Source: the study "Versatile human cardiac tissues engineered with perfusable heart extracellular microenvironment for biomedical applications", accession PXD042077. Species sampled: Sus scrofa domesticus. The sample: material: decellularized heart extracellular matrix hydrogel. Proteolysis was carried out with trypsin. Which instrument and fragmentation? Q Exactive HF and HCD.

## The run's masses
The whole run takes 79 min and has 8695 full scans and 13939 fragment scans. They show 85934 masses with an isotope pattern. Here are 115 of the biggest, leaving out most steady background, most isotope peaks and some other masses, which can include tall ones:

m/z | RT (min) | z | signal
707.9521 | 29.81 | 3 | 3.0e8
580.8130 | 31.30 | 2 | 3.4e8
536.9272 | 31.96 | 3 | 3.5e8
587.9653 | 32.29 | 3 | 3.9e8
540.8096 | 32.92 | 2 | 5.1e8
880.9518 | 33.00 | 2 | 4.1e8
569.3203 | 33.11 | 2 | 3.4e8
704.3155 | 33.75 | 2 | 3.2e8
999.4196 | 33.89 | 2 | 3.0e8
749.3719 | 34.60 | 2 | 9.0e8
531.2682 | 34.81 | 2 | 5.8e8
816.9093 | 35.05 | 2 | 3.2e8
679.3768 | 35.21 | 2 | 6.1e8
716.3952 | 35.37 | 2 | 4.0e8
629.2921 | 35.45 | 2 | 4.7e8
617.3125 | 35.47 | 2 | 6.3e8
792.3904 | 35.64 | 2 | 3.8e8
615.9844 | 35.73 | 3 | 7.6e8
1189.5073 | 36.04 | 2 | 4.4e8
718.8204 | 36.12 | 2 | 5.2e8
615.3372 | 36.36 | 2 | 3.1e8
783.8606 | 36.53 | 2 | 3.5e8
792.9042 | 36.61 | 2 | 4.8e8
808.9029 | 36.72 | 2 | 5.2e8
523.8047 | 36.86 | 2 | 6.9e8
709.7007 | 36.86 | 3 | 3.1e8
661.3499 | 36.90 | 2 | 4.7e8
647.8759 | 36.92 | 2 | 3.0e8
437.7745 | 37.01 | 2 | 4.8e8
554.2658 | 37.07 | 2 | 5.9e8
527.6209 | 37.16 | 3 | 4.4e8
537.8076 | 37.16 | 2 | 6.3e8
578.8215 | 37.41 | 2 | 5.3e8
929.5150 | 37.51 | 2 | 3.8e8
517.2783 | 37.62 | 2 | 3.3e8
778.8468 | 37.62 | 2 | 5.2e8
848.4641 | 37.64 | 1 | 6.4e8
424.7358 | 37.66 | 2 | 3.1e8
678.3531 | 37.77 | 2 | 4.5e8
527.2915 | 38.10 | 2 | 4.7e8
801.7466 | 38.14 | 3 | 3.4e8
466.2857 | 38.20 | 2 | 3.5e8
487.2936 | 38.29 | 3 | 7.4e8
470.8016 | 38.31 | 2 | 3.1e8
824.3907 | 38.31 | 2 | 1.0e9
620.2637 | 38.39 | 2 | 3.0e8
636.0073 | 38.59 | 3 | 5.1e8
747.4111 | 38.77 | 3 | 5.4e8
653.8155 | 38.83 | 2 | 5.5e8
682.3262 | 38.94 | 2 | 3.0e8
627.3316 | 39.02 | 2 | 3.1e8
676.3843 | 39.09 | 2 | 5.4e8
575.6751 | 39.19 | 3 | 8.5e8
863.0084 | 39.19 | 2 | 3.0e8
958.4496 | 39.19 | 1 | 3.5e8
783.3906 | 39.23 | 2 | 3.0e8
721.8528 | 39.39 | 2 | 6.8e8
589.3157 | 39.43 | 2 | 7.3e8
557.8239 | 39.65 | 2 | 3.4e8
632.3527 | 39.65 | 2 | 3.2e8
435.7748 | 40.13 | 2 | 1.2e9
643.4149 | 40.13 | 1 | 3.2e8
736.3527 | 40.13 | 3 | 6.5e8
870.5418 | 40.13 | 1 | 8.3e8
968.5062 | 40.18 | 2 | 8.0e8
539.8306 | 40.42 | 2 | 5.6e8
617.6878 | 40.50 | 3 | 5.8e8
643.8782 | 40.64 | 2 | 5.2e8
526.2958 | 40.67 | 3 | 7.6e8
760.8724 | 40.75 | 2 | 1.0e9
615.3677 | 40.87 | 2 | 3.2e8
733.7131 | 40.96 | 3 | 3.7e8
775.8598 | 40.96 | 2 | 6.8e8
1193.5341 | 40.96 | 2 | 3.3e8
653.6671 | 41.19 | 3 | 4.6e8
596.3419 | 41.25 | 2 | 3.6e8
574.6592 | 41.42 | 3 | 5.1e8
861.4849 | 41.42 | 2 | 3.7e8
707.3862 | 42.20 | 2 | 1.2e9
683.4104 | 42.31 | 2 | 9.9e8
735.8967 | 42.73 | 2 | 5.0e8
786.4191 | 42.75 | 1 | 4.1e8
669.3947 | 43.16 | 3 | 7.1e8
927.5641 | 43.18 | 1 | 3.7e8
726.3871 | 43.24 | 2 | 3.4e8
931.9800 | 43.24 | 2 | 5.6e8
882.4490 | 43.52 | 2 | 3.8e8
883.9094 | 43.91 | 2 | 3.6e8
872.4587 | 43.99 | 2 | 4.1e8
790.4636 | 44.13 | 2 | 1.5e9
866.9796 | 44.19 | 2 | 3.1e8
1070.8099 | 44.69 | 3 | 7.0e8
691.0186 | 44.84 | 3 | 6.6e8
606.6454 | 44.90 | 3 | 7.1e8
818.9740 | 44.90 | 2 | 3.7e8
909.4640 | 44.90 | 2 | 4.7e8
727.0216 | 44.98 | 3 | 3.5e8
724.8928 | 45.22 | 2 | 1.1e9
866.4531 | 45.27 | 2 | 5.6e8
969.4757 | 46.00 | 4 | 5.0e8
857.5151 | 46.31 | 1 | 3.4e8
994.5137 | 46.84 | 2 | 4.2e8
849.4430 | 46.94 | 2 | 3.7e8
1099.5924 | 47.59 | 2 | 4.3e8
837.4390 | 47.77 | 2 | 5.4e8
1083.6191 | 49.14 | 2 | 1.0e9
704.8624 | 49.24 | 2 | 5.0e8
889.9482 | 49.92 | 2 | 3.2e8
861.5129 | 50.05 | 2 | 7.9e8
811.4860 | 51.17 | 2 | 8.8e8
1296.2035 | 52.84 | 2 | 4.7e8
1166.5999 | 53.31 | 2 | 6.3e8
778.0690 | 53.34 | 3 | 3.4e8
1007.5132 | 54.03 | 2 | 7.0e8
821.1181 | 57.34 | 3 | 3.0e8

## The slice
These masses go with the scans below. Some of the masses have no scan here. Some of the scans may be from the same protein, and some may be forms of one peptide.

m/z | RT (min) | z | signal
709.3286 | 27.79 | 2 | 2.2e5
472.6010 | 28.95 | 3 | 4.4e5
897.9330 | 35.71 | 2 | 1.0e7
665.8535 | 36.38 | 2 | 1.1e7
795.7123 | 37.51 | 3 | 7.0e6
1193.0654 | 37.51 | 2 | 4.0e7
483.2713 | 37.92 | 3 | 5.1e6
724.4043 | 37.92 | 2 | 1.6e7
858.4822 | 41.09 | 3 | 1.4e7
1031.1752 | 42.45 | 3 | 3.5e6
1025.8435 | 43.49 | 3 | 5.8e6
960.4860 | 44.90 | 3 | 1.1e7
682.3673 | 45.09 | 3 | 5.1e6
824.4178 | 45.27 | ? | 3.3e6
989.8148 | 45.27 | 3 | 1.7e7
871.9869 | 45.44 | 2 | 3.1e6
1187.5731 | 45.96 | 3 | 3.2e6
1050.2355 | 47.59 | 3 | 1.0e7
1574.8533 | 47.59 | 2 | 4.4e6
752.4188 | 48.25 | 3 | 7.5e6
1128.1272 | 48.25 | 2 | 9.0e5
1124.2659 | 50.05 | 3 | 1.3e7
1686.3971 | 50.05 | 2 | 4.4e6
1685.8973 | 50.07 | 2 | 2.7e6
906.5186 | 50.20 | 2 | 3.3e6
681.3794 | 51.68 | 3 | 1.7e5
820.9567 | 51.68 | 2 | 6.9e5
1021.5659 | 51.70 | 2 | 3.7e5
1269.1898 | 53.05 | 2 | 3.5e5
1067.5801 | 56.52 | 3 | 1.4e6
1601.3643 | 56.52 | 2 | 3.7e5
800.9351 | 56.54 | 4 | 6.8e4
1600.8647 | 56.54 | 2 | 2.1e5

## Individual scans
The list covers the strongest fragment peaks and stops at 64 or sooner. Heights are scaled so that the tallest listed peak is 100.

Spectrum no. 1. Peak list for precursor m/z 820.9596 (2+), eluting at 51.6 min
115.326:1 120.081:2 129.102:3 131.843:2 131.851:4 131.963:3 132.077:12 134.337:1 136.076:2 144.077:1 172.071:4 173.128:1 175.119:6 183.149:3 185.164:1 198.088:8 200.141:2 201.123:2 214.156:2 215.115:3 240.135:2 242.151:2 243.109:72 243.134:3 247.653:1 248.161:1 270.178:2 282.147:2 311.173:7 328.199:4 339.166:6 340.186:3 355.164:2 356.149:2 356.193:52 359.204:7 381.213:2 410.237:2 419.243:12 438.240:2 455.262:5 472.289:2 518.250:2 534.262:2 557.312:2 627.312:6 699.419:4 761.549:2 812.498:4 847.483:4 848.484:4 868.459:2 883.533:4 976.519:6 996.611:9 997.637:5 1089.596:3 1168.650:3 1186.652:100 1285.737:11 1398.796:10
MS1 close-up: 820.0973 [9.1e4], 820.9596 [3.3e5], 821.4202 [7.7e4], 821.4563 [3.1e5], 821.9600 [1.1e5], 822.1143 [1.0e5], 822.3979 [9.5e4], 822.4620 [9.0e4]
Match: (+57.02)-GQLVPLETVLDMLR - 70%
Source protein: Adenylate kinase isoenzyme 1 (AK1, P00571), if the peptide is right
Peak assignments: 175.12 y1, 419.24 y3, 534.26 y4, 847.48 y7, 976.52 y8, 1089.60 y9, 1186.65 y10, 1285.74 y11, 1398.80 y12, 243.11 b2, 356.19 b3, 455.26 b4, 1168.65 y10-H2O, 339.17 b3-NH3, 438.24 b4-NH3, 215.12 a2, 328.20 a3, 173.13 TV-CO internal, 201.12 TV internal, 214.16 QL-CO internal, 242.15 QL internal, 243.13 LE internal, 340.19 PLE internal

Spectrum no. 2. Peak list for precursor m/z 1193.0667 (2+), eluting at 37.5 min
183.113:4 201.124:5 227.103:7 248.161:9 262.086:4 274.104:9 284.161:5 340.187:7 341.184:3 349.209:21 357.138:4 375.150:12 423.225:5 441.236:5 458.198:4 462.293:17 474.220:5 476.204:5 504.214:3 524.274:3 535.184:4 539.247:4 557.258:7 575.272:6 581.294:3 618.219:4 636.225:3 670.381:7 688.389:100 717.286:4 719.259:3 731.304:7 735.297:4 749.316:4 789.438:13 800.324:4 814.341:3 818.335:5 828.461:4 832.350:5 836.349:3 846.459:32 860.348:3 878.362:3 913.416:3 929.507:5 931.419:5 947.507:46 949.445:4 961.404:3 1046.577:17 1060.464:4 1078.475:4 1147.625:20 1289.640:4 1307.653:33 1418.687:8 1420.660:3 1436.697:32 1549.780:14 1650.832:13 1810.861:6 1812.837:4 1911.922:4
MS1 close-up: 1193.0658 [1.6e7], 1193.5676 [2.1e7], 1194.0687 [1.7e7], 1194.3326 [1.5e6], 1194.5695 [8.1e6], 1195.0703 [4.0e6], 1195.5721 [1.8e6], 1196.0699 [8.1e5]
Match: VTTGDTC(+57.02)TLEC(+57.02)TVTGTPELTTK - 99%
Source protein: Titin (A0A480SN35)
Peak assignments: 248.16 y2, 349.21 y3, 462.29 y4, 688.39 y6, 789.44 y7, 846.46 y8, 947.51 y9, 1046.58 y10, 1147.63 y11, 1307.65 y12, 1436.70 y13, 1549.78 y14, 1650.83 y15, 1810.86 y16, 1911.92 y17, 201.12 b2, 474.22 b5, 575.27 b6, 735.30 b7, 836.35 b8, 1078.48 b10, 670.38 y6-H2O, 1289.64 y12-H2O, 1418.69 y13-H2O, 183.11 b2-H2O, 284.16 b3-H2O, 341.18 b4-H2O, 557.26 b6-H2O, 717.29 b7-H2O, 818.34 b8-H2O, 931.42 b9-H2O, 1060.46 b10-H2O, 227.10 PE internal, 262.09 TC(+57.02) internal, 274.10 TGD internal, 340.19 PEL internal, 375.15 TTGD internal, 441.24 TPEL internal, 504.21 C(+57.02)TLE internal

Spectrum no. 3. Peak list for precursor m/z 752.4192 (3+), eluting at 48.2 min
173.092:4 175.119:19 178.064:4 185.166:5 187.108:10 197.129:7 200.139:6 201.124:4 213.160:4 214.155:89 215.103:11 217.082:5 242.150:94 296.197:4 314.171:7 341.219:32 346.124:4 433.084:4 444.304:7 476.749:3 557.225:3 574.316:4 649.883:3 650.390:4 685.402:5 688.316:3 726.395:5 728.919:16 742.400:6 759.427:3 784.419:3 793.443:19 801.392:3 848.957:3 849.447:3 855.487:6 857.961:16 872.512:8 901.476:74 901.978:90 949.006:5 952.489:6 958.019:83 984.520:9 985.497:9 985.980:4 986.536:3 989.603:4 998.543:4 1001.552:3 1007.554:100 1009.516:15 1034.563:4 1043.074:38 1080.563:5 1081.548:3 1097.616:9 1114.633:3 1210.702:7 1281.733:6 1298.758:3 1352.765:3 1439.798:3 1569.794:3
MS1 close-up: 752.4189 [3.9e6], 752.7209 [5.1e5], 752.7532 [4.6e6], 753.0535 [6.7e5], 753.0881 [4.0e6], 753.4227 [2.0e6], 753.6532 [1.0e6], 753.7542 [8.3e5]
Match: (+57.02)-LAVLSEESAALLELWELRR - 85%
Source protein: Spectrin alpha chain, non-erythrocytic 1 (SPTAN1, A0A8D1ZZX4)
Peak assignments: 175.12 y1, 444.30 y3, 759.43 y5, 872.51 y6, 1001.55 y7, 1114.63 y8, 1298.76 y10, 649.88 y10^2, 685.40 y11^2, 728.92 y12^2, 793.44 y13^2, 857.96 y14^2, 901.48 y15^2, 958.02 y16^2, 1007.55 y17^2, 1043.07 y18^2, 242.15 b2, 341.22 b3, 742.40 y5-NH3, 855.49 y6-NH3, 984.52 y7-NH3, 1097.62 y8-NH3, 1210.70 y9-NH3, 1281.73 y10-NH3, 1352.77 y11-NH3, 1439.80 y12-NH3, 848.96 y14-H2O^2, 849.45 y14-NH3^2, 949.01 y16-H2O^2, 998.54 y17-H2O^2, 1034.56 y18-NH3^2, 214.16 a2, 185.17 VL-CO internal, 201.12 LS internal, 213.16 VL internal, 217.08 SE internal, 346.12 SEE internal, 650.39 y10^2 isotope, 901.98 y15^2 isotope

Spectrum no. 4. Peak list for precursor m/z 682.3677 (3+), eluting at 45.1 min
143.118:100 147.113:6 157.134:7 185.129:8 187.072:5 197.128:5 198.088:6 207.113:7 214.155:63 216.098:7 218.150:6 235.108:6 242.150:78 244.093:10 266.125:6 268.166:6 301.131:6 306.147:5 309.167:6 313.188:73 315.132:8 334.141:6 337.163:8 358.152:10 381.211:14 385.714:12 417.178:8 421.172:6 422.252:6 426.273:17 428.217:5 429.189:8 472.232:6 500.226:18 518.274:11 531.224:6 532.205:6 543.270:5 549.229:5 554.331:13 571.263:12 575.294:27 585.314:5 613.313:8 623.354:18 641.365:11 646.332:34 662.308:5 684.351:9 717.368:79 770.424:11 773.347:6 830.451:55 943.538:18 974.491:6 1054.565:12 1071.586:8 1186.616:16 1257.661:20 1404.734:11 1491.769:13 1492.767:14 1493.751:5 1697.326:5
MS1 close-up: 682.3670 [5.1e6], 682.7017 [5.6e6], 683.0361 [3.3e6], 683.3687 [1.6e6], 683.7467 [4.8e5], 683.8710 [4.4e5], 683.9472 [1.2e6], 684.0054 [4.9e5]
Match: (+57.02)-IAALQSFADQLIAAGHYAK - 75%
Source protein: Spectrin alpha chain, non-erythrocytic 1 (SPTAN1, A0A8D1ZZX4), if the peptide is right
Peak assignments: 147.11 y1, 218.15 y2, 381.21 y3, 518.27 y4, 575.29 y5, 646.33 y6, 717.37 y7, 830.45 y8, 943.54 y9, 1071.59 y10, 1186.62 y11, 1257.66 y12, 1404.73 y13, 1491.77 y14, 242.15 b2, 313.19 b3, 426.27 b4, 554.33 b5, 641.37 b6, 974.49 b9, 1054.57 y10-NH3, 623.35 b6-H2O, 770.42 b7-H2O, 143.12 a1, 214.16 a2, 157.13 AL-CO internal, 185.13 AL internal, 187.07 AD internal, 198.09 QS-H2O internal, 207.11 SF-CO internal, 216.10 QS internal, 235.11 SF internal, 244.09 DQ internal, 266.13 AGH internal, 301.13 HY internal, 306.15 SFA internal, 315.13 ADQ internal, 334.14 FAD internal, 337.16 AAGH internal, 358.15 GHY internal, 421.17 SFAD internal, 428.22 ADQL internal, 429.19 AGHY internal, 1492.77 y14 isotope

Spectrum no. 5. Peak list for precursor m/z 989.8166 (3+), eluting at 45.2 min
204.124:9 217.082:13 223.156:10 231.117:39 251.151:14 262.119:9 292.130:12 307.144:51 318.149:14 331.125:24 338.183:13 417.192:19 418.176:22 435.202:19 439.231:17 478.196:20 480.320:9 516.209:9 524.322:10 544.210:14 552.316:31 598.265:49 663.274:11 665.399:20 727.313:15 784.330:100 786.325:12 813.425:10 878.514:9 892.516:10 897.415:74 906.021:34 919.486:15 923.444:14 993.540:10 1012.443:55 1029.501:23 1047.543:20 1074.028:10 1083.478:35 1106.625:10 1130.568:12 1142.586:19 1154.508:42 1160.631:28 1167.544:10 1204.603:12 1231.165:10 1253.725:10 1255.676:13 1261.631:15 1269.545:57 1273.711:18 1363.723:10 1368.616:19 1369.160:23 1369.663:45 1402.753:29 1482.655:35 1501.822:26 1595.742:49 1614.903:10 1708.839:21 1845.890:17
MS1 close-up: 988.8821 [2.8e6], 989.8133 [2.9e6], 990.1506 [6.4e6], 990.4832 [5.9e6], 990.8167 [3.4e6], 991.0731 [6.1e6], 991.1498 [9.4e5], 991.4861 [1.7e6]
Match: VMSENFLTSIHILNVDAADIGEYQC(+57.02)K - 99%
Source protein: Titin (A0A480SN35)
Peak assignments: 307.14 y2, 435.20 y3, 598.27 y4, 727.31 y5, 784.33 y6, 897.42 y7, 1012.44 y8, 1083.48 y9, 1154.51 y10, 1269.55 y11, 1368.62 y12, 1482.66 y13, 1595.74 y14, 1845.89 y16, 923.44 y16^2, 1074.03 y19^2, 1130.57 y20^2, 1369.16 y24^2, 231.12 b2, 318.15 b3, 417.19 y3-H2O, 418.18 y3-NH3, 544.21 b5-NH3, 217.08 SE internal, 223.16 IH-CO internal, 251.15 IH internal, 262.12 NF internal, 292.13 YQ internal, 331.13 SEN internal, 338.18 SIH internal, 439.23 TSIH internal, 478.20 SENF internal, 1369.66 y24^2 isotope

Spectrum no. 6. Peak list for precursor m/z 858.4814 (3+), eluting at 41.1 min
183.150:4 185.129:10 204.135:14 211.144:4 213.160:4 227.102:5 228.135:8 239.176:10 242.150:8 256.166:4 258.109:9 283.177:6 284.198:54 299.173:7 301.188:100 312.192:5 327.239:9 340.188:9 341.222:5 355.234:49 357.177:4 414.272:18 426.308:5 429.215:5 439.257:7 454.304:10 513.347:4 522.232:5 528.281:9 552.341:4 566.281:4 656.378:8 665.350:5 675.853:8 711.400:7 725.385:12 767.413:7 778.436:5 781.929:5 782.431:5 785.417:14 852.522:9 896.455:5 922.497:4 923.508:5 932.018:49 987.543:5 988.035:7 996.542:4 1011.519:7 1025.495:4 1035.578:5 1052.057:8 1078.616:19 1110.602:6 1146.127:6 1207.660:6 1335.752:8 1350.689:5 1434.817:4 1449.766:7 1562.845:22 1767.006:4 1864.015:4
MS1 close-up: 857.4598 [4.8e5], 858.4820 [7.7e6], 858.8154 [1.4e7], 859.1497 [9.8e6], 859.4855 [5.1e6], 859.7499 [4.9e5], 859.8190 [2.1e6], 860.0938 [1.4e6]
Match: AVLAVQEPPSFVKEPEPLEVLPGK - 99%
Source protein: Titin (A0A480SN35)
Peak assignments: 204.14 y2, 301.19 y3, 414.27 y4, 852.52 y8, 1078.62 y10, 1207.66 y11, 1335.75 y12, 1434.82 y13, 932.02 y17^2, 996.54 y18^2, 284.20 b3, 355.23 b4, 454.30 b5, 711.40 b7, 283.18 y3-H2O, 923.51 y17-NH3^2, 987.54 y18-H2O^2, 988.04 y18-NH3^2, 1052.06 y19-NH3^2, 327.24 a4, 426.31 a5, 183.15 PL-CO internal, 185.13 LA internal, 211.14 PL internal, 213.16 VL internal, 227.10 EP internal, 228.14 VQ internal, 258.11 QE internal, 299.17 AVQ internal, 340.19 EPL internal, 357.18 VQE internal, 429.22 PPSF internal, 439.26 PLEV internal, 528.28 PPSFV internal, 552.34 PLEVL internal, 566.28 PEPLE internal, 656.38 PPSFVK internal, 665.35 PEPLEV internal

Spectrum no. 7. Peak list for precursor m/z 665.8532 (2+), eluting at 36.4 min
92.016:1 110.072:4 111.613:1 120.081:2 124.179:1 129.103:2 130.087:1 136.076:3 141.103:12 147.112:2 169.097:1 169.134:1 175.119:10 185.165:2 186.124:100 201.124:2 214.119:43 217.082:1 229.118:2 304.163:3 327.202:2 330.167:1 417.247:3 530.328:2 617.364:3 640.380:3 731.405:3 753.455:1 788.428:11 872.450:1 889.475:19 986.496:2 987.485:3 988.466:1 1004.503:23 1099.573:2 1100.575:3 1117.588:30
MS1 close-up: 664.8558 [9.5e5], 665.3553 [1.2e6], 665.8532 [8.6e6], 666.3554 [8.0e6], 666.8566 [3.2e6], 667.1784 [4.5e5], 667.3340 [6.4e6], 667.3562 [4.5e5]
Match: (+57.02)-GVIDTGNSLIER - 70%
Source protein: Spectrin alpha chain, non-erythrocytic 1 (SPTAN1, A0A8D1ZZX4), if the peptide is right
Peak assignments: 175.12 y1, 304.16 y2, 417.25 y3, 530.33 y4, 617.36 y5, 731.41 y6, 788.43 y7, 889.48 y8, 1004.50 y9, 1117.59 y10, 214.12 b2, 327.20 b3, 872.45 y8-NH3, 986.50 y9-H2O, 987.49 y9-NH3, 1099.57 y10-H2O, 186.12 a2, 201.12 SL internal, 217.08 DT internal, 229.12 ID internal, 330.17 IDT internal, 1100.58 y10-H2O isotope

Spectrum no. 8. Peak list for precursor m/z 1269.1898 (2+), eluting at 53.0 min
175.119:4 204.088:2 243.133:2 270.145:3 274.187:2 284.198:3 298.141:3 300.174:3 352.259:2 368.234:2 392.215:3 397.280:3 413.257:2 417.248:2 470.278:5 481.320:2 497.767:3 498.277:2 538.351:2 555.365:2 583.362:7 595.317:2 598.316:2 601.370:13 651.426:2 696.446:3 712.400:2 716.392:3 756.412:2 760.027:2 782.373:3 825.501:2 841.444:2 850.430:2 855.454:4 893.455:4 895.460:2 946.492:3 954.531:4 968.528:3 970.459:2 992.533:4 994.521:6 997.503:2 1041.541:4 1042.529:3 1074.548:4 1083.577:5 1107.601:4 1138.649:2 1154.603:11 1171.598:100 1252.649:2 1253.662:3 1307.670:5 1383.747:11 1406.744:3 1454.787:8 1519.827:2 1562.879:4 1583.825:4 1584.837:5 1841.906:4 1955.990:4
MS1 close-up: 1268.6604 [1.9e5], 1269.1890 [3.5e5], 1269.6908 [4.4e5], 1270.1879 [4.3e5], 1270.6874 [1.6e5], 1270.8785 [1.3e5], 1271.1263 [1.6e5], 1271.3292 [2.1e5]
Match: GLLWLLEEEALVPGATEDALLER - 90%
Source protein: Unconventional myosin-XVIIIa (A0A8D0QEV8)
Peak assignments: 175.12 y1, 417.25 y3, 601.37 y5, 716.39 y6, 946.49 y8, 1074.55 y10, 1171.60 y11, 1383.75 y13, 1454.79 y14, 1583.83 y15, 1841.91 y17, 284.20 b3, 470.28 b4, 583.36 b5, 696.45 b6, 825.50 b7, 954.53 b8, 1083.58 b9, 1154.60 b10, 1252.65 y12-H2O, 1253.66 y12-NH3, 555.37 a5, 243.13 LE internal, 300.17 LW internal, 413.26 LLW internal, 1584.84 y15 isotope

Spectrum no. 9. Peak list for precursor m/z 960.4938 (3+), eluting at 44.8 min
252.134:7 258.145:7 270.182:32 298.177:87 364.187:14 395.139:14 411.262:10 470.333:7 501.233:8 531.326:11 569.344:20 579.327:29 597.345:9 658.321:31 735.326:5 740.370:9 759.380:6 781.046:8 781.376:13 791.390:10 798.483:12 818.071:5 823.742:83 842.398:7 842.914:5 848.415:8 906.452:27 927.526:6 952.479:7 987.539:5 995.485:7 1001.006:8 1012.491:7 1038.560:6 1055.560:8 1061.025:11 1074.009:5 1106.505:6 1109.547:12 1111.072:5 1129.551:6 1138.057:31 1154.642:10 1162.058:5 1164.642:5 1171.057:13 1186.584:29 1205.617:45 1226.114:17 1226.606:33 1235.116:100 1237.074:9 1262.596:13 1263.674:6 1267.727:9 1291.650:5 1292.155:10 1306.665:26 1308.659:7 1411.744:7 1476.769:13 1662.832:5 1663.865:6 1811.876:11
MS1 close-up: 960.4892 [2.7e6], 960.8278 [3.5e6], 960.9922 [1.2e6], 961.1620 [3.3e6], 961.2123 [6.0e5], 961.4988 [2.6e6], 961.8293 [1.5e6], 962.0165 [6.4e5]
Match: (+42.01)-AALLPPGPPPDERDFIQAYEEVREK - 90%
Source protein: Plectin (PLEC, A0A8D0TKH2)
Peak assignments: 531.33 y4, 952.48 y7, 906.45 y14^2, 1012.49 y16^2, 1061.03 y17^2, 1109.55 y18^2, 1138.06 y19^2, 1186.58 y20^2, 1235.12 y21^2, 1291.65 y22^2, 298.18 b3, 411.26 b4, 258.15 y2-H2O, 1129.55 y19-NH3^2, 1226.11 y21-H2O^2, 1226.61 y21-NH3^2, 270.18 a3, 252.13 PPG internal, 1292.16 y22^2 isotope

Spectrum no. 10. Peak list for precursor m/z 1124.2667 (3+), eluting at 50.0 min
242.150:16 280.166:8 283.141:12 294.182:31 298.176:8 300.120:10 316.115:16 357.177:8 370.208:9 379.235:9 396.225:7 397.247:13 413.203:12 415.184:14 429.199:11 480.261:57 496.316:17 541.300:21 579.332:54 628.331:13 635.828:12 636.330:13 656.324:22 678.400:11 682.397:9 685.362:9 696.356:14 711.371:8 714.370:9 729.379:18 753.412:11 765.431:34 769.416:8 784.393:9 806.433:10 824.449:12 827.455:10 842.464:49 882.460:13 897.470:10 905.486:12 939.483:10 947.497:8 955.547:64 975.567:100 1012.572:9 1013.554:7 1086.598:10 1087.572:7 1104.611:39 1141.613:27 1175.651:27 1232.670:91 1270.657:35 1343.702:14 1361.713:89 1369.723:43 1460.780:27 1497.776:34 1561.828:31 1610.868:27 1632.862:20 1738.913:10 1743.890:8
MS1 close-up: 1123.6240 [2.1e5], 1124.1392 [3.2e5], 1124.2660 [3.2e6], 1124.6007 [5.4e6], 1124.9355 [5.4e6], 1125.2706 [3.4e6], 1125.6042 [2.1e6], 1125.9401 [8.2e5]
Match: KPSDISTIIGEEVQLQATVEGAEPISVVWFK - 99%
Source protein: Titin (A0A480SN35)
Peak assignments: 294.18 y2, 480.26 y3, 579.33 y4, 678.40 y5, 765.43 y6, 975.57 y8, 1104.61 y9, 1175.65 y10, 1232.67 y11, 1361.71 y12, 1460.78 y13, 1561.83 y14, 1632.86 y15, 541.30 b5, 628.33 b6, 729.38 b7, 842.46 b8, 955.55 b9, 1012.57 b10, 1141.61 b11, 1270.66 b12, 635.83 b12^2, 1369.72 b13, 685.36 b13^2, 1497.78 b14, 1610.87 b15, 1738.91 b16, 905.49 b17^2, 1086.60 y9-H2O, 1343.70 y12-H2O, 1743.89 y16-NH3, 711.37 b7-H2O, 824.45 b8-H2O, 947.50 b18-NH3^2, 242.15 QL internal, 280.17 PIS-H2O internal, 298.18 PIS internal, 300.12 PSD internal, 316.12 GEE internal, 357.18 EVQ internal, 370.21 QLQ internal, 397.25 PISV internal, 413.20 PSDI internal, 415.18 GEEV internal, 429.20 IGEE internal, 496.32 PISVV internal, 682.40 PISVVW internal, 636.33 b12^2 isotope

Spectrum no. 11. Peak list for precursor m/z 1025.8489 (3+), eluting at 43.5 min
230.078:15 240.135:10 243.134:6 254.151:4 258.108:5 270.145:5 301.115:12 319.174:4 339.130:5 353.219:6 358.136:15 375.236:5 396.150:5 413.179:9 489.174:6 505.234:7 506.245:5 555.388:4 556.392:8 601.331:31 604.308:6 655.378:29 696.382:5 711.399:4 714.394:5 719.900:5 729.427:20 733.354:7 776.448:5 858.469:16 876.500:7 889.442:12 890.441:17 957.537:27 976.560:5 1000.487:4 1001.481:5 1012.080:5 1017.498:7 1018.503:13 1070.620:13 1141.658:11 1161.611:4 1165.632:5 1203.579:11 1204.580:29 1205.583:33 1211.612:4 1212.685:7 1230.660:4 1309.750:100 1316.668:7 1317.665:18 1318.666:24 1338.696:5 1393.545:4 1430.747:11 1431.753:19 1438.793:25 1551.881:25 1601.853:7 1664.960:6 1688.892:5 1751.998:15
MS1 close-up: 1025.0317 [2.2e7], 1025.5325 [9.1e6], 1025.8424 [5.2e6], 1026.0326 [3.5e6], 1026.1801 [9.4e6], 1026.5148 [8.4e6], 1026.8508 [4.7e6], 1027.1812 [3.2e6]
Match: NDAGMQEC(+57.02)FATVSILEPAAIVEKPESIR - 99%
Source protein: Titin (A0A480SN35)
Peak assignments: 375.24 y3, 601.33 y5, 729.43 y6, 858.47 y7, 957.54 y8, 1070.62 y9, 1141.66 y10, 1309.75 y12, 655.38 y12^2, 1438.79 y13, 719.90 y13^2, 1551.88 y14, 776.45 y14^2, 1664.96 y15, 1752.00 y16, 876.50 y16^2, 976.56 y18^2, 1012.08 y19^2, 1165.63 y21^2, 230.08 b2, 301.12 b3, 358.14 b4, 489.17 b5, 1393.55 b13-H2O, 240.14 PAA internal, 243.13 LE internal, 258.11 QE internal, 353.22 PAAI internal

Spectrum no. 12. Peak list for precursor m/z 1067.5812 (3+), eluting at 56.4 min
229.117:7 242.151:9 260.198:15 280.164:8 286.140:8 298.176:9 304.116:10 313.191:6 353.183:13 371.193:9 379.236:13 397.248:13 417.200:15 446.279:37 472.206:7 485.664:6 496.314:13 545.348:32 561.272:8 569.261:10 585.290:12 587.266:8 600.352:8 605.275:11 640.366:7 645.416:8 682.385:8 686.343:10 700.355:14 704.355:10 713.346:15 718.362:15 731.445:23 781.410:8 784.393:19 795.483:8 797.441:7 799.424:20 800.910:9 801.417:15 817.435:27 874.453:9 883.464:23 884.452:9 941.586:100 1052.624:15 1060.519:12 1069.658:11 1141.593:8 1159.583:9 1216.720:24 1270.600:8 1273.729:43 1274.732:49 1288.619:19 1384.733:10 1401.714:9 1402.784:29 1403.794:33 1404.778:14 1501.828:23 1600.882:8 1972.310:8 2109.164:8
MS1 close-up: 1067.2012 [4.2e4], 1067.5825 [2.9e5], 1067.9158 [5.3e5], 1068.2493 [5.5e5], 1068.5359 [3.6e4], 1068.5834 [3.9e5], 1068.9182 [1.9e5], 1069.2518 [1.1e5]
Match: LSDTSTLVGDAVELQAVVEGFQPISVVWLK - 99%
Source protein: a variant or close relative of Titin (A0A480SN35)
Peak assignments: 260.20 y2, 446.28 y3, 545.35 y4, 731.45 y6, 941.59 y8, 1069.66 y9, 1216.72 y10, 1273.73 y11, 1402.78 y12, 1501.83 y13, 1600.88 y14, 417.20 b4, 605.28 b6, 718.36 b7, 817.44 b8, 874.45 b9, 1060.52 b11, 1159.58 b12, 1288.62 b13, 1401.71 b14, 1052.62 y9-NH3, 600.35 y10-NH3^2, 587.27 b6-H2O, 700.36 b7-H2O, 799.42 b8-H2O, 1141.59 b12-H2O, 1270.60 b13-H2O, 229.12 VE internal, 242.15 LQ internal, 280.16 PIS-H2O internal, 286.14 DAV internal, 298.18 PIS internal, 304.12 SDT internal, 353.18 ELQ-H2O internal, 371.19 ELQ internal, 397.25 PISV internal, 496.31 PISVV internal, 1274.73 y11 isotope, 1403.79 y12 isotope

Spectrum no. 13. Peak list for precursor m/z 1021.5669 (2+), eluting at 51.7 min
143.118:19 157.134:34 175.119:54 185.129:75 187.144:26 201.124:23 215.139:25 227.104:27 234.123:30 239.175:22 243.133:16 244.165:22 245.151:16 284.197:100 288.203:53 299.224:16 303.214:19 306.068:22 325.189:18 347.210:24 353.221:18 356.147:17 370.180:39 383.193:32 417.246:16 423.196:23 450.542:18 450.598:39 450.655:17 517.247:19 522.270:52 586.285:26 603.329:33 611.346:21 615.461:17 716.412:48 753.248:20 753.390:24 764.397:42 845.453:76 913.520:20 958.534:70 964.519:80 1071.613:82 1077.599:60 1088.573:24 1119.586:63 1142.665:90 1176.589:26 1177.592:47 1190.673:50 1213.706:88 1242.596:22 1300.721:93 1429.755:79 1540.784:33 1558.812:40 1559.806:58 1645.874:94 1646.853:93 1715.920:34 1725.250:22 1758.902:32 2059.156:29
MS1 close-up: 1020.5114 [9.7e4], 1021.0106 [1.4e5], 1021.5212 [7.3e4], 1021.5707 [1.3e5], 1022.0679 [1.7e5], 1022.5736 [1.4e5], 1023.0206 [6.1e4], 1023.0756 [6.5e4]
Match: LAVLSEESAALLELWELR - 99%
Source protein: Spectrin alpha chain, non-erythrocytic 1 (SPTAN1, A0A8D1ZZX4)
Peak assignments: 175.12 y1, 288.20 y2, 417.25 y3, 603.33 y4, 716.41 y5, 845.45 y6, 958.53 y7, 1071.61 y8, 1142.67 y9, 1213.71 y10, 1300.72 y11, 1429.76 y12, 1558.81 y13, 1645.87 y14, 1758.90 y15, 185.13 b2, 284.20 b3, 1540.78 y13-H2O, 157.13 a2, 201.12 LS internal, 215.14 LE-CO internal, 243.13 LE internal, 1559.81 y13 isotope

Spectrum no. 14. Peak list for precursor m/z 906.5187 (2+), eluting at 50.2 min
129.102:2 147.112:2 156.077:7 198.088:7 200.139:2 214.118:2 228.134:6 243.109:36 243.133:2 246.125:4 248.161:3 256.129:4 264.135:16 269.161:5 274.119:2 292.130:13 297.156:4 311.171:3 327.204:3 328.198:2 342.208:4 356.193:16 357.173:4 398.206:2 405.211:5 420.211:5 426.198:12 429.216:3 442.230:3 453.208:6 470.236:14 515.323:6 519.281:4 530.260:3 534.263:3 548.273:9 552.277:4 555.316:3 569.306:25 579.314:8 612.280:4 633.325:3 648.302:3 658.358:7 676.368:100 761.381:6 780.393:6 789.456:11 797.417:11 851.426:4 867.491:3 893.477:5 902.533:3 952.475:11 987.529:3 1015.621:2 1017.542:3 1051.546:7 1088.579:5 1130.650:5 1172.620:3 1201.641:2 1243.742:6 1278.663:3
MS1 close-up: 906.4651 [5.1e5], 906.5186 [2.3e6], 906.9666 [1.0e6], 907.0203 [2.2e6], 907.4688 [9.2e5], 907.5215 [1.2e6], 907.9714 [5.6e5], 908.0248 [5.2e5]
Match: (+57.02)-ANINVLDLIIPPSFTK - 70%
Source protein: Titin (A0A480SN35), if the peptide is right
Peak assignments: 147.11 y1, 248.16 y2, 579.31 y5, 676.37 y6, 789.46 y7, 902.53 y8, 1015.62 y9, 1130.65 y10, 1243.74 y11, 243.11 b2, 356.19 b3, 470.24 b4, 569.31 b5, 797.42 b7, 129.10 y1-H2O, 658.36 y6-H2O, 453.21 b4-NH3, 552.28 b5-NH3, 780.39 b7-NH3, 893.48 b8-NH3, 328.20 a3, 200.14 NI-CO internal, 214.12 NV internal, 228.13 NI internal, 327.20 INV internal, 429.22 PPSF internal, 442.23 NVLD internal, 530.26 PPSFT internal

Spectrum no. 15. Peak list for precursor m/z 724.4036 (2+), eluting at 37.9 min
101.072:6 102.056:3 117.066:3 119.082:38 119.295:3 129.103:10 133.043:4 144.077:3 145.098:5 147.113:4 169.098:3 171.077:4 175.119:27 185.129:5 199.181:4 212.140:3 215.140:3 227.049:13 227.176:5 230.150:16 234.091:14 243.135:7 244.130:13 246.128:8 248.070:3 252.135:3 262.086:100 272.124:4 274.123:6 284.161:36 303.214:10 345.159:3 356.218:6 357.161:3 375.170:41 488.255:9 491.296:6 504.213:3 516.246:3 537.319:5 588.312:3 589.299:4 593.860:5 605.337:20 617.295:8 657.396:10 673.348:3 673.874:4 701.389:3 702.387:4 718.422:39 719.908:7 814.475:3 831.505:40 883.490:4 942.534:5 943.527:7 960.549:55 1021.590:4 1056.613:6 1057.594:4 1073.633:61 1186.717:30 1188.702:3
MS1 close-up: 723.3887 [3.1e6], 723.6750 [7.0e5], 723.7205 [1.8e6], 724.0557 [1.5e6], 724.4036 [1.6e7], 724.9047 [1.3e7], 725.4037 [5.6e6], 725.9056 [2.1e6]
Match: TC(+57.02)ILEILNSTKR - 99%
Source protein: Titin (A0A480SN35)
Peak assignments: 175.12 y1, 303.21 y2, 491.30 y4, 605.34 y5, 718.42 y6, 831.51 y7, 960.55 y8, 1073.63 y9, 537.32 y9^2, 1186.72 y10, 593.86 y10^2, 673.87 y11^2, 262.09 b2, 375.17 b3, 488.26 b4, 617.30 b5, 588.31 y5-NH3, 701.39 y6-NH3, 814.48 y7-NH3, 942.53 y8-H2O, 943.53 y8-NH3, 1056.61 y9-NH3, 357.16 b3-H2O, 234.09 a2, 589.30 a5, 199.18 IL-CO internal, 212.14 TK-H2O internal, 215.14 LE-CO internal, 227.18 IL internal, 230.15 TK internal, 243.14 LE internal, 246.13 C(+57.02)I-CO internal, 274.12 C(+57.02)I internal, 356.22 ILE internal, 516.25 C(+57.02)ILE internal, 102.06 E immonium, 133.04 C(cam) immonium

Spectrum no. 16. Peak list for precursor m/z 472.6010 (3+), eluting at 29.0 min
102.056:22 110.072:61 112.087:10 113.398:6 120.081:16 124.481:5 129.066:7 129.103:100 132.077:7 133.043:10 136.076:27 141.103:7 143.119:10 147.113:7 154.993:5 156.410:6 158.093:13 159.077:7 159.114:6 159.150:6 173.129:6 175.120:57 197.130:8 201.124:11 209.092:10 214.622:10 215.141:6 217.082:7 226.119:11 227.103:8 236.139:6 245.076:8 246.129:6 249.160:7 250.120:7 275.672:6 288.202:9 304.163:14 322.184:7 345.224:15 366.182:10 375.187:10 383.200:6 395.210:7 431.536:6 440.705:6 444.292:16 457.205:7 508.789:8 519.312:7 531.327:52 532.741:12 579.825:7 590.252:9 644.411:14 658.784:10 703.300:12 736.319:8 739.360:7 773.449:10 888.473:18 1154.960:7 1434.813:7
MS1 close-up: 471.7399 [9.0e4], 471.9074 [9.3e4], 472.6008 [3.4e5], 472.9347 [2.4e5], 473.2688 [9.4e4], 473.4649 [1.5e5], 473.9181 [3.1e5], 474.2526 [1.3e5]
Match: KEAAKDELSVGLR - 99%
Source protein: Unconventional myosin-XVIIIa (A0A8D0QEV8)
Peak assignments: 175.12 y1, 288.20 y2, 345.22 y3, 444.29 y4, 531.33 y5, 644.41 y6, 773.45 y7, 888.47 y8, 508.79 y9^2, 579.83 y11^2, 158.09 y1-NH3, 102.06 E immonium, 112.09 R-NH3 immonium

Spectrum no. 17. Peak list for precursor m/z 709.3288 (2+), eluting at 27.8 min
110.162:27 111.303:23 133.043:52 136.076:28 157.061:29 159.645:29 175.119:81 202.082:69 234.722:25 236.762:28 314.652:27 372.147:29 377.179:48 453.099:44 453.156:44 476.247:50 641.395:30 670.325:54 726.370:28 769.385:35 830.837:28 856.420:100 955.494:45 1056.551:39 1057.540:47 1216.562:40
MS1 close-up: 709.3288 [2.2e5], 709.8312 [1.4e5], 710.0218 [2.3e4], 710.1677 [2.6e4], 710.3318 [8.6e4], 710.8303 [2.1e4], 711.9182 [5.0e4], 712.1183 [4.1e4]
Match: SNC(+57.02)TVSVH(+57.02)VSDR - 90%
Source protein: Titin (A0A480SN35)
Peak assignments: 175.12 y1, 377.18 y3, 476.25 y4, 670.33 y5, 769.39 y6, 856.42 y7, 955.49 y8, 1056.55 y9, 1216.56 y10, 202.08 b2, 133.04 C(cam) immonium

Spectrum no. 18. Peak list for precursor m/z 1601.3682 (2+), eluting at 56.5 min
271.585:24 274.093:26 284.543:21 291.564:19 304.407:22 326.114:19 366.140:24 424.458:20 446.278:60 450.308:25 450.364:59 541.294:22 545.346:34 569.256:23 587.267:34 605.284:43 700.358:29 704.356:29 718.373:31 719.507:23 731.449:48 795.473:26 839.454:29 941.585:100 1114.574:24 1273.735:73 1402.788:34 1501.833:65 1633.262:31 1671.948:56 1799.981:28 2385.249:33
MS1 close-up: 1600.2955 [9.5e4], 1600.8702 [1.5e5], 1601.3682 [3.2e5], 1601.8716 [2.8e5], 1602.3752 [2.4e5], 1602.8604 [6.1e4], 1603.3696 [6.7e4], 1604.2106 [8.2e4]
Match: LSDTSTLVGDAVELQAVVEGFQPISVVWLK isolated at M+1 - 90%
Source protein: a variant or close relative of Titin (A0A480SN35)
Peak assignments: 446.28 y3, 545.35 y4, 731.45 y6, 941.59 y8, 1273.74 y11, 1402.79 y12, 1501.83 y13, 1671.95 y15, 1799.98 y16, 605.28 b6, 718.37 b7, 587.27 b6-H2O, 700.36 b7-H2O

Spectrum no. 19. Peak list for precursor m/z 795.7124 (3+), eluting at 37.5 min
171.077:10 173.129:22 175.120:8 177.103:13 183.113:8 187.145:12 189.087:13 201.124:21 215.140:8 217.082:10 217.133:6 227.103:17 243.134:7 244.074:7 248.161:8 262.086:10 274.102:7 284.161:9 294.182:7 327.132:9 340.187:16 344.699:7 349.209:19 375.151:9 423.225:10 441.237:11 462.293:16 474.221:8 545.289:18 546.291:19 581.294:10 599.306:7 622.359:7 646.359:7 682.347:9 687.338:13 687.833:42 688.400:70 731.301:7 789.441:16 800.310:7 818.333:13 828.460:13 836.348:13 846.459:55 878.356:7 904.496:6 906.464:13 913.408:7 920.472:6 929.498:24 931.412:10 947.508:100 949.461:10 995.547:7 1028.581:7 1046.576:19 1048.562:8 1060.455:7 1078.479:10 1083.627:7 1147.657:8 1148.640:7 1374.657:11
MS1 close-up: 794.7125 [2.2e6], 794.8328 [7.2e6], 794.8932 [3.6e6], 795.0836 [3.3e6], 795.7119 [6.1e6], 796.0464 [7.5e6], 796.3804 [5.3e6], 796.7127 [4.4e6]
The same neutral mass as scan 2, at another charge and at about the same time. Shared peaks include scan 2's b10, y2, y3, y4, y7, y8, y9 and y10.
Match: VTTGDTC(+57.02)TLEC(+57.02)TVTGTPELTTK - 99%
Source protein: Titin (A0A480SN35)
Peak assignments: 248.16 y2, 349.21 y3, 462.29 y4, 344.70 y6^2, 789.44 y7, 846.46 y8, 947.51 y9, 1046.58 y10, 201.12 b2, 474.22 b5, 836.35 b8, 1078.48 b10, 929.50 y9-H2O, 183.11 b2-H2O, 284.16 b3-H2O, 818.33 b8-H2O, 1060.46 b10-H2O, 173.13 a2, 187.15 TL-CO internal, 189.09 DT-CO internal, 215.14 TL internal, 217.08 DT internal, 227.10 PE internal, 243.13 LE internal, 244.07 TC(+57.02)-H2O internal, 262.09 TC(+57.02) internal, 274.10 TGD internal, 340.19 PEL internal, 375.15 TTGD internal, 441.24 TPEL internal

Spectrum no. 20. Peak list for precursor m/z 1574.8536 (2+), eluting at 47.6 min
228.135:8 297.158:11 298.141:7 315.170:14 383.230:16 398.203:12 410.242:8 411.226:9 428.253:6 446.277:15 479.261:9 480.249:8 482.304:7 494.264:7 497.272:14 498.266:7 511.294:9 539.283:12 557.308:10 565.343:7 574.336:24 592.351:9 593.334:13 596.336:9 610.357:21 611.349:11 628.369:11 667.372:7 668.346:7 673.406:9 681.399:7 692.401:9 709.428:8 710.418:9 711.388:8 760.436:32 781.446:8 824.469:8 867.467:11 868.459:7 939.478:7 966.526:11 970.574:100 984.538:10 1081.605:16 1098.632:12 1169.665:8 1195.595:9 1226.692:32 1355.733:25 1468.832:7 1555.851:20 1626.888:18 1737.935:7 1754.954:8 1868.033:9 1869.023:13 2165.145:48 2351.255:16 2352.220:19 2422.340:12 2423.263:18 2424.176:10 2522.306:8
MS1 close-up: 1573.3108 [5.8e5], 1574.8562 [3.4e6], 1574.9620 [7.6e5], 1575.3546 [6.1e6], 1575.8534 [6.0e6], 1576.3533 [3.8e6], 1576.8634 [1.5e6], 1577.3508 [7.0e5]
Match: LNSLTVVAGEPAELQASIEGAQPISVQWLK - 99%
Source protein: Titin (A0A480SN35)
Peak assignments: 446.28 y3, 574.34 y4, 673.41 y5, 760.44 y6, 970.57 y8, 1098.63 y9, 1169.67 y10, 1226.69 y11, 1355.73 y12, 1468.83 y13, 1555.85 y14, 1626.89 y15, 1754.95 y16, 1868.03 y17, 228.14 b2, 315.17 b3, 428.25 b4, 628.37 b6, 984.54 b10, 557.31 y4-NH3, 1737.94 y16-NH3, 297.16 b3-H2O, 298.14 b3-NH3, 410.24 b4-H2O, 411.23 b4-NH3, 610.36 b6-H2O, 709.43 b7-H2O, 781.45 b8-NH3, 966.53 b10-H2O, 539.28 PAELQ internal, 711.39 PISVQW internal, 1869.02 y17 isotope

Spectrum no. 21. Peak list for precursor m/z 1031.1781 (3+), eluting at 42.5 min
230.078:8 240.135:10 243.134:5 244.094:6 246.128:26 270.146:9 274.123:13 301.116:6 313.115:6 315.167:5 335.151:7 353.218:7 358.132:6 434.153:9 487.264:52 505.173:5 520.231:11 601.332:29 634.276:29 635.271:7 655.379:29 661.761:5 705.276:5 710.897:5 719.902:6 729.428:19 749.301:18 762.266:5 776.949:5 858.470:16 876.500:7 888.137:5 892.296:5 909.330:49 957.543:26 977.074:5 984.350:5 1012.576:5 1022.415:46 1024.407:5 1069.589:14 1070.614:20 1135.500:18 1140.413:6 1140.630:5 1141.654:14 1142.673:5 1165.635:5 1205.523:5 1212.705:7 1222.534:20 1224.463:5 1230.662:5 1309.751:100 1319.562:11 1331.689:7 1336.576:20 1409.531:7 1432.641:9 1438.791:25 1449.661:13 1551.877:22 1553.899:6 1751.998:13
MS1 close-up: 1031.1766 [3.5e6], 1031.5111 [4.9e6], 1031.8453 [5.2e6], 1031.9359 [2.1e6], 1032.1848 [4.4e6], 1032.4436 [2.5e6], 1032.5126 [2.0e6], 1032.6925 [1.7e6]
Relative to scan 11, the neutral mass is about 15.99 Da heavier. Shared peaks include that scan's y12, y12^2, y13, y13^2, y14, y16, y16^2 and y21^2. Moved by the same mass: scan 11's b5 to 505.17.
Match: NDAGM(+15.99)QEC(+57.02)FATVSILEPAAIVEKPESIR - 99%
Source protein: Titin (A0A480SN35)
Peak assignments: 601.33 y5, 729.43 y6, 858.47 y7, 957.54 y8, 1070.61 y9, 1141.65 y10, 1212.71 y11, 1309.75 y12, 655.38 y12^2, 1438.79 y13, 719.90 y13^2, 1551.88 y14, 1752.00 y16, 876.50 y16^2, 1165.64 y21^2, 230.08 b2, 301.12 b3, 358.13 b4, 505.17 b5, 762.27 b7, 1140.41 b10, 710.90 y13-H2O^2, 240.14 PAA internal, 243.13 LE internal, 244.09 DAG internal, 353.22 PAAI internal

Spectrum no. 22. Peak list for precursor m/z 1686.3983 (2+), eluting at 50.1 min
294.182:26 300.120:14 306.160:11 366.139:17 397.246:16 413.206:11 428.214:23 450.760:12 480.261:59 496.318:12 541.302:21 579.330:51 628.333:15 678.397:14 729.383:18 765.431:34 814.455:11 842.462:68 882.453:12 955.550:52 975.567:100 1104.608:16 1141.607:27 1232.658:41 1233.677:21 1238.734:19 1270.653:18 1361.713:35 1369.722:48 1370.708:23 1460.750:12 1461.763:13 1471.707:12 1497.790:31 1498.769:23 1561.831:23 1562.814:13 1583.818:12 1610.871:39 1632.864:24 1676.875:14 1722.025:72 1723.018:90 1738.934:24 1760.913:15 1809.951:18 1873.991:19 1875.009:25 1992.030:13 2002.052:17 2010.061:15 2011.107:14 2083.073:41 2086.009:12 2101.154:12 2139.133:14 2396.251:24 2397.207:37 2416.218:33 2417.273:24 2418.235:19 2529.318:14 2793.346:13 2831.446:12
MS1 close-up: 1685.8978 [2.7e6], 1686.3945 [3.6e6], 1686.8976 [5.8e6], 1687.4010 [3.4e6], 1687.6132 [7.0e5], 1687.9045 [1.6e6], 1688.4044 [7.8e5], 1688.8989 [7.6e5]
Match: KPSDISTIIGEEVQLQATVEGAEPISVVWFK isolated at M+1 - 99%
Source protein: Titin (A0A480SN35)
Peak assignments: 294.18 y2, 480.26 y3, 579.33 y4, 678.40 y5, 765.43 y6, 975.57 y8, 1104.61 y9, 1232.66 y11, 1361.71 y12, 1460.75 y13, 1561.83 y14, 1632.86 y15, 1760.91 y16, 1873.99 y17, 2002.05 y18, 2101.15 y19, 2416.22 y22, 2529.32 y23, 428.21 b4, 541.30 b5, 628.33 b6, 729.38 b7, 842.46 b8, 955.55 b9, 1141.61 b11, 1270.65 b12, 1369.72 b13, 1497.79 b14, 1610.87 b15, 1738.93 b16, 1809.95 b17, 2010.06 b19, 2139.13 b20, 2396.25 b23, 1992.03 b19-H2O, 1676.88 precursor-H2O^2, 300.12 PSD internal, 397.25 PISV internal, 413.21 PSDI internal, 1461.76 y13 isotope, 1875.01 y17 isotope

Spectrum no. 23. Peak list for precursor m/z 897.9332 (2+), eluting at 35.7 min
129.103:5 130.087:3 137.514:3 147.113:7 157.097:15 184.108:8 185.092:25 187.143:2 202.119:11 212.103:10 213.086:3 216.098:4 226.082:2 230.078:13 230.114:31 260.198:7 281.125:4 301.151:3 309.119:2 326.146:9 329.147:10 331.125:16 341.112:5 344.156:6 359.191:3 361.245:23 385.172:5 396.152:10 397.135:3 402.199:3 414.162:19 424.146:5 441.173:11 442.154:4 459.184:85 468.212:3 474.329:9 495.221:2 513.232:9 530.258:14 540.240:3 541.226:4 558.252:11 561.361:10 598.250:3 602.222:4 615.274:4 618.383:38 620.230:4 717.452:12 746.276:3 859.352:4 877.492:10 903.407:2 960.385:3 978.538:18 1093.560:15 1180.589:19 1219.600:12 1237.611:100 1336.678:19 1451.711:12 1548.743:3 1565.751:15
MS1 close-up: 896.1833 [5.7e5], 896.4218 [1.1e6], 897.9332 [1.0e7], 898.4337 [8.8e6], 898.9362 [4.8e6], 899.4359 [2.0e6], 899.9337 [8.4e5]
Match: no reliable match

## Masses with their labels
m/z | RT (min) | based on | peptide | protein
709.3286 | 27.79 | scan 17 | SNC(+57.02)TVSVH(+57.02)VSDR | Titin (A0A480SN35)
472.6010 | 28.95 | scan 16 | KEAAKDELSVGLR | Unconventional myosin-XVIIIa (A0A8D0QEV8)
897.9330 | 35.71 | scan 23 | not assigned | -
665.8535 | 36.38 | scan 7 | (+57.02)-GVIDTGNSLIER (uncertain) | SPTAN1, if the peptide is right
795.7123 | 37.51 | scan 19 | VTTGDTC(+57.02)TLEC(+57.02)TVTGTPELTTK | Titin (A0A480SN35)
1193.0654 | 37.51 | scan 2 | VTTGDTC(+57.02)TLEC(+57.02)TVTGTPELTTK | Titin (A0A480SN35)
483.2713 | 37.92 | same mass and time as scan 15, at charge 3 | TC(+57.02)ILEILNSTKR | Titin (A0A480SN35)
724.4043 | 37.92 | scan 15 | TC(+57.02)ILEILNSTKR | Titin (A0A480SN35)
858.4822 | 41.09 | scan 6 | AVLAVQEPPSFVKEPEPLEVLPGK | Titin (A0A480SN35)
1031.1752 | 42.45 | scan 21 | NDAGM(+15.99)QEC(+57.02)FATVSILEPAAIVEKPESIR | Titin (A0A480SN35)
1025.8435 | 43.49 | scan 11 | NDAGMQEC(+57.02)FATVSILEPAAIVEKPESIR | Titin (A0A480SN35)
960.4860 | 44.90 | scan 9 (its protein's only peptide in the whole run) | (+42.01)-AALLPPGPPPDERDFIQAYEEVREK | PLEC (rests on one peptide)
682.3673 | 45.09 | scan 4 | (+57.02)-IAALQSFADQLIAAGHYAK (uncertain) | SPTAN1, if the peptide is right
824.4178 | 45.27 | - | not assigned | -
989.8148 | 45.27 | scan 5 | VMSENFLTSIHILNVDAADIGEYQC(+57.02)K | Titin (A0A480SN35)
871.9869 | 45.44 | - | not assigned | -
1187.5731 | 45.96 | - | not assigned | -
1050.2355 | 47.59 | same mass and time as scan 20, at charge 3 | LNSLTVVAGEPAELQASIEGAQPISVQWLK | Titin (A0A480SN35)
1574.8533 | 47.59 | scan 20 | LNSLTVVAGEPAELQASIEGAQPISVQWLK | Titin (A0A480SN35)
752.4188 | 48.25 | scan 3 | (+57.02)-LAVLSEESAALLELWELRR | SPTAN1
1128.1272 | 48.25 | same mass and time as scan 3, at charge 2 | (+57.02)-LAVLSEESAALLELWELRR | SPTAN1
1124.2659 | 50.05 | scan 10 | KPSDISTIIGEEVQLQATVEGAEPISVVWFK | Titin (A0A480SN35)
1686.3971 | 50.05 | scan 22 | KPSDISTIIGEEVQLQATVEGAEPISVVWFK isolated at M+1 | Titin (A0A480SN35)
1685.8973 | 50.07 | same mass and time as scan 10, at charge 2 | KPSDISTIIGEEVQLQATVEGAEPISVVWFK | Titin (A0A480SN35)
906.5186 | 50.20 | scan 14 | (+57.02)-ANINVLDLIIPPSFTK (uncertain) | Titin (A0A480SN35), if the peptide is right
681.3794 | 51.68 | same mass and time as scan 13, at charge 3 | LAVLSEESAALLELWELR | SPTAN1
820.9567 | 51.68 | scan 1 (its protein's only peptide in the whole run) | (+57.02)-GQLVPLETVLDMLR (uncertain) | AK1, if the peptide is right (rests on one peptide)
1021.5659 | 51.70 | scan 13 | LAVLSEESAALLELWELR | SPTAN1
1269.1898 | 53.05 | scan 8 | GLLWLLEEEALVPGATEDALLER | Unconventional myosin-XVIIIa (A0A8D0QEV8)
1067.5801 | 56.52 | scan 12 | LSDTSTLVGDAVELQAVVEGFQPISVVWLK | a variant or close relative of Titin (A0A480SN35)
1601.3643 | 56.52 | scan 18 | LSDTSTLVGDAVELQAVVEGFQPISVVWLK isolated at M+1 | a variant or close relative of Titin (A0A480SN35)
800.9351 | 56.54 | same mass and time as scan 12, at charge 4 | LSDTSTLVGDAVELQAVVEGFQPISVVWLK | a variant or close relative of Titin (A0A480SN35)
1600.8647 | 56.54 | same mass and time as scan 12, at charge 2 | LSDTSTLVGDAVELQAVVEGFQPISVVWLK | a variant or close relative of Titin (A0A480SN35)

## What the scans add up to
- Scans 2, 5, 6, 10, 11, 12, 15, 17, 18, 19, 20, 21 and 22: 9 peptides of Titin (A0A480SN35) or of its close relatives. Scan 14 may belong here too.
- Scans 3 and 13: 2 peptides of Spectrin alpha chain, non-erythrocytic 1 (SPTAN1, A0A8D1ZZX4). These scans cover residues 454-472 of its 2510 residues. Scans 4 and 7 may belong here too.
- Scans 8 and 16: 2 peptides of Unconventional myosin-XVIIIa (A0A8D0QEV8). These scans cover residues 160-172 and 813-835 of its 2397 residues.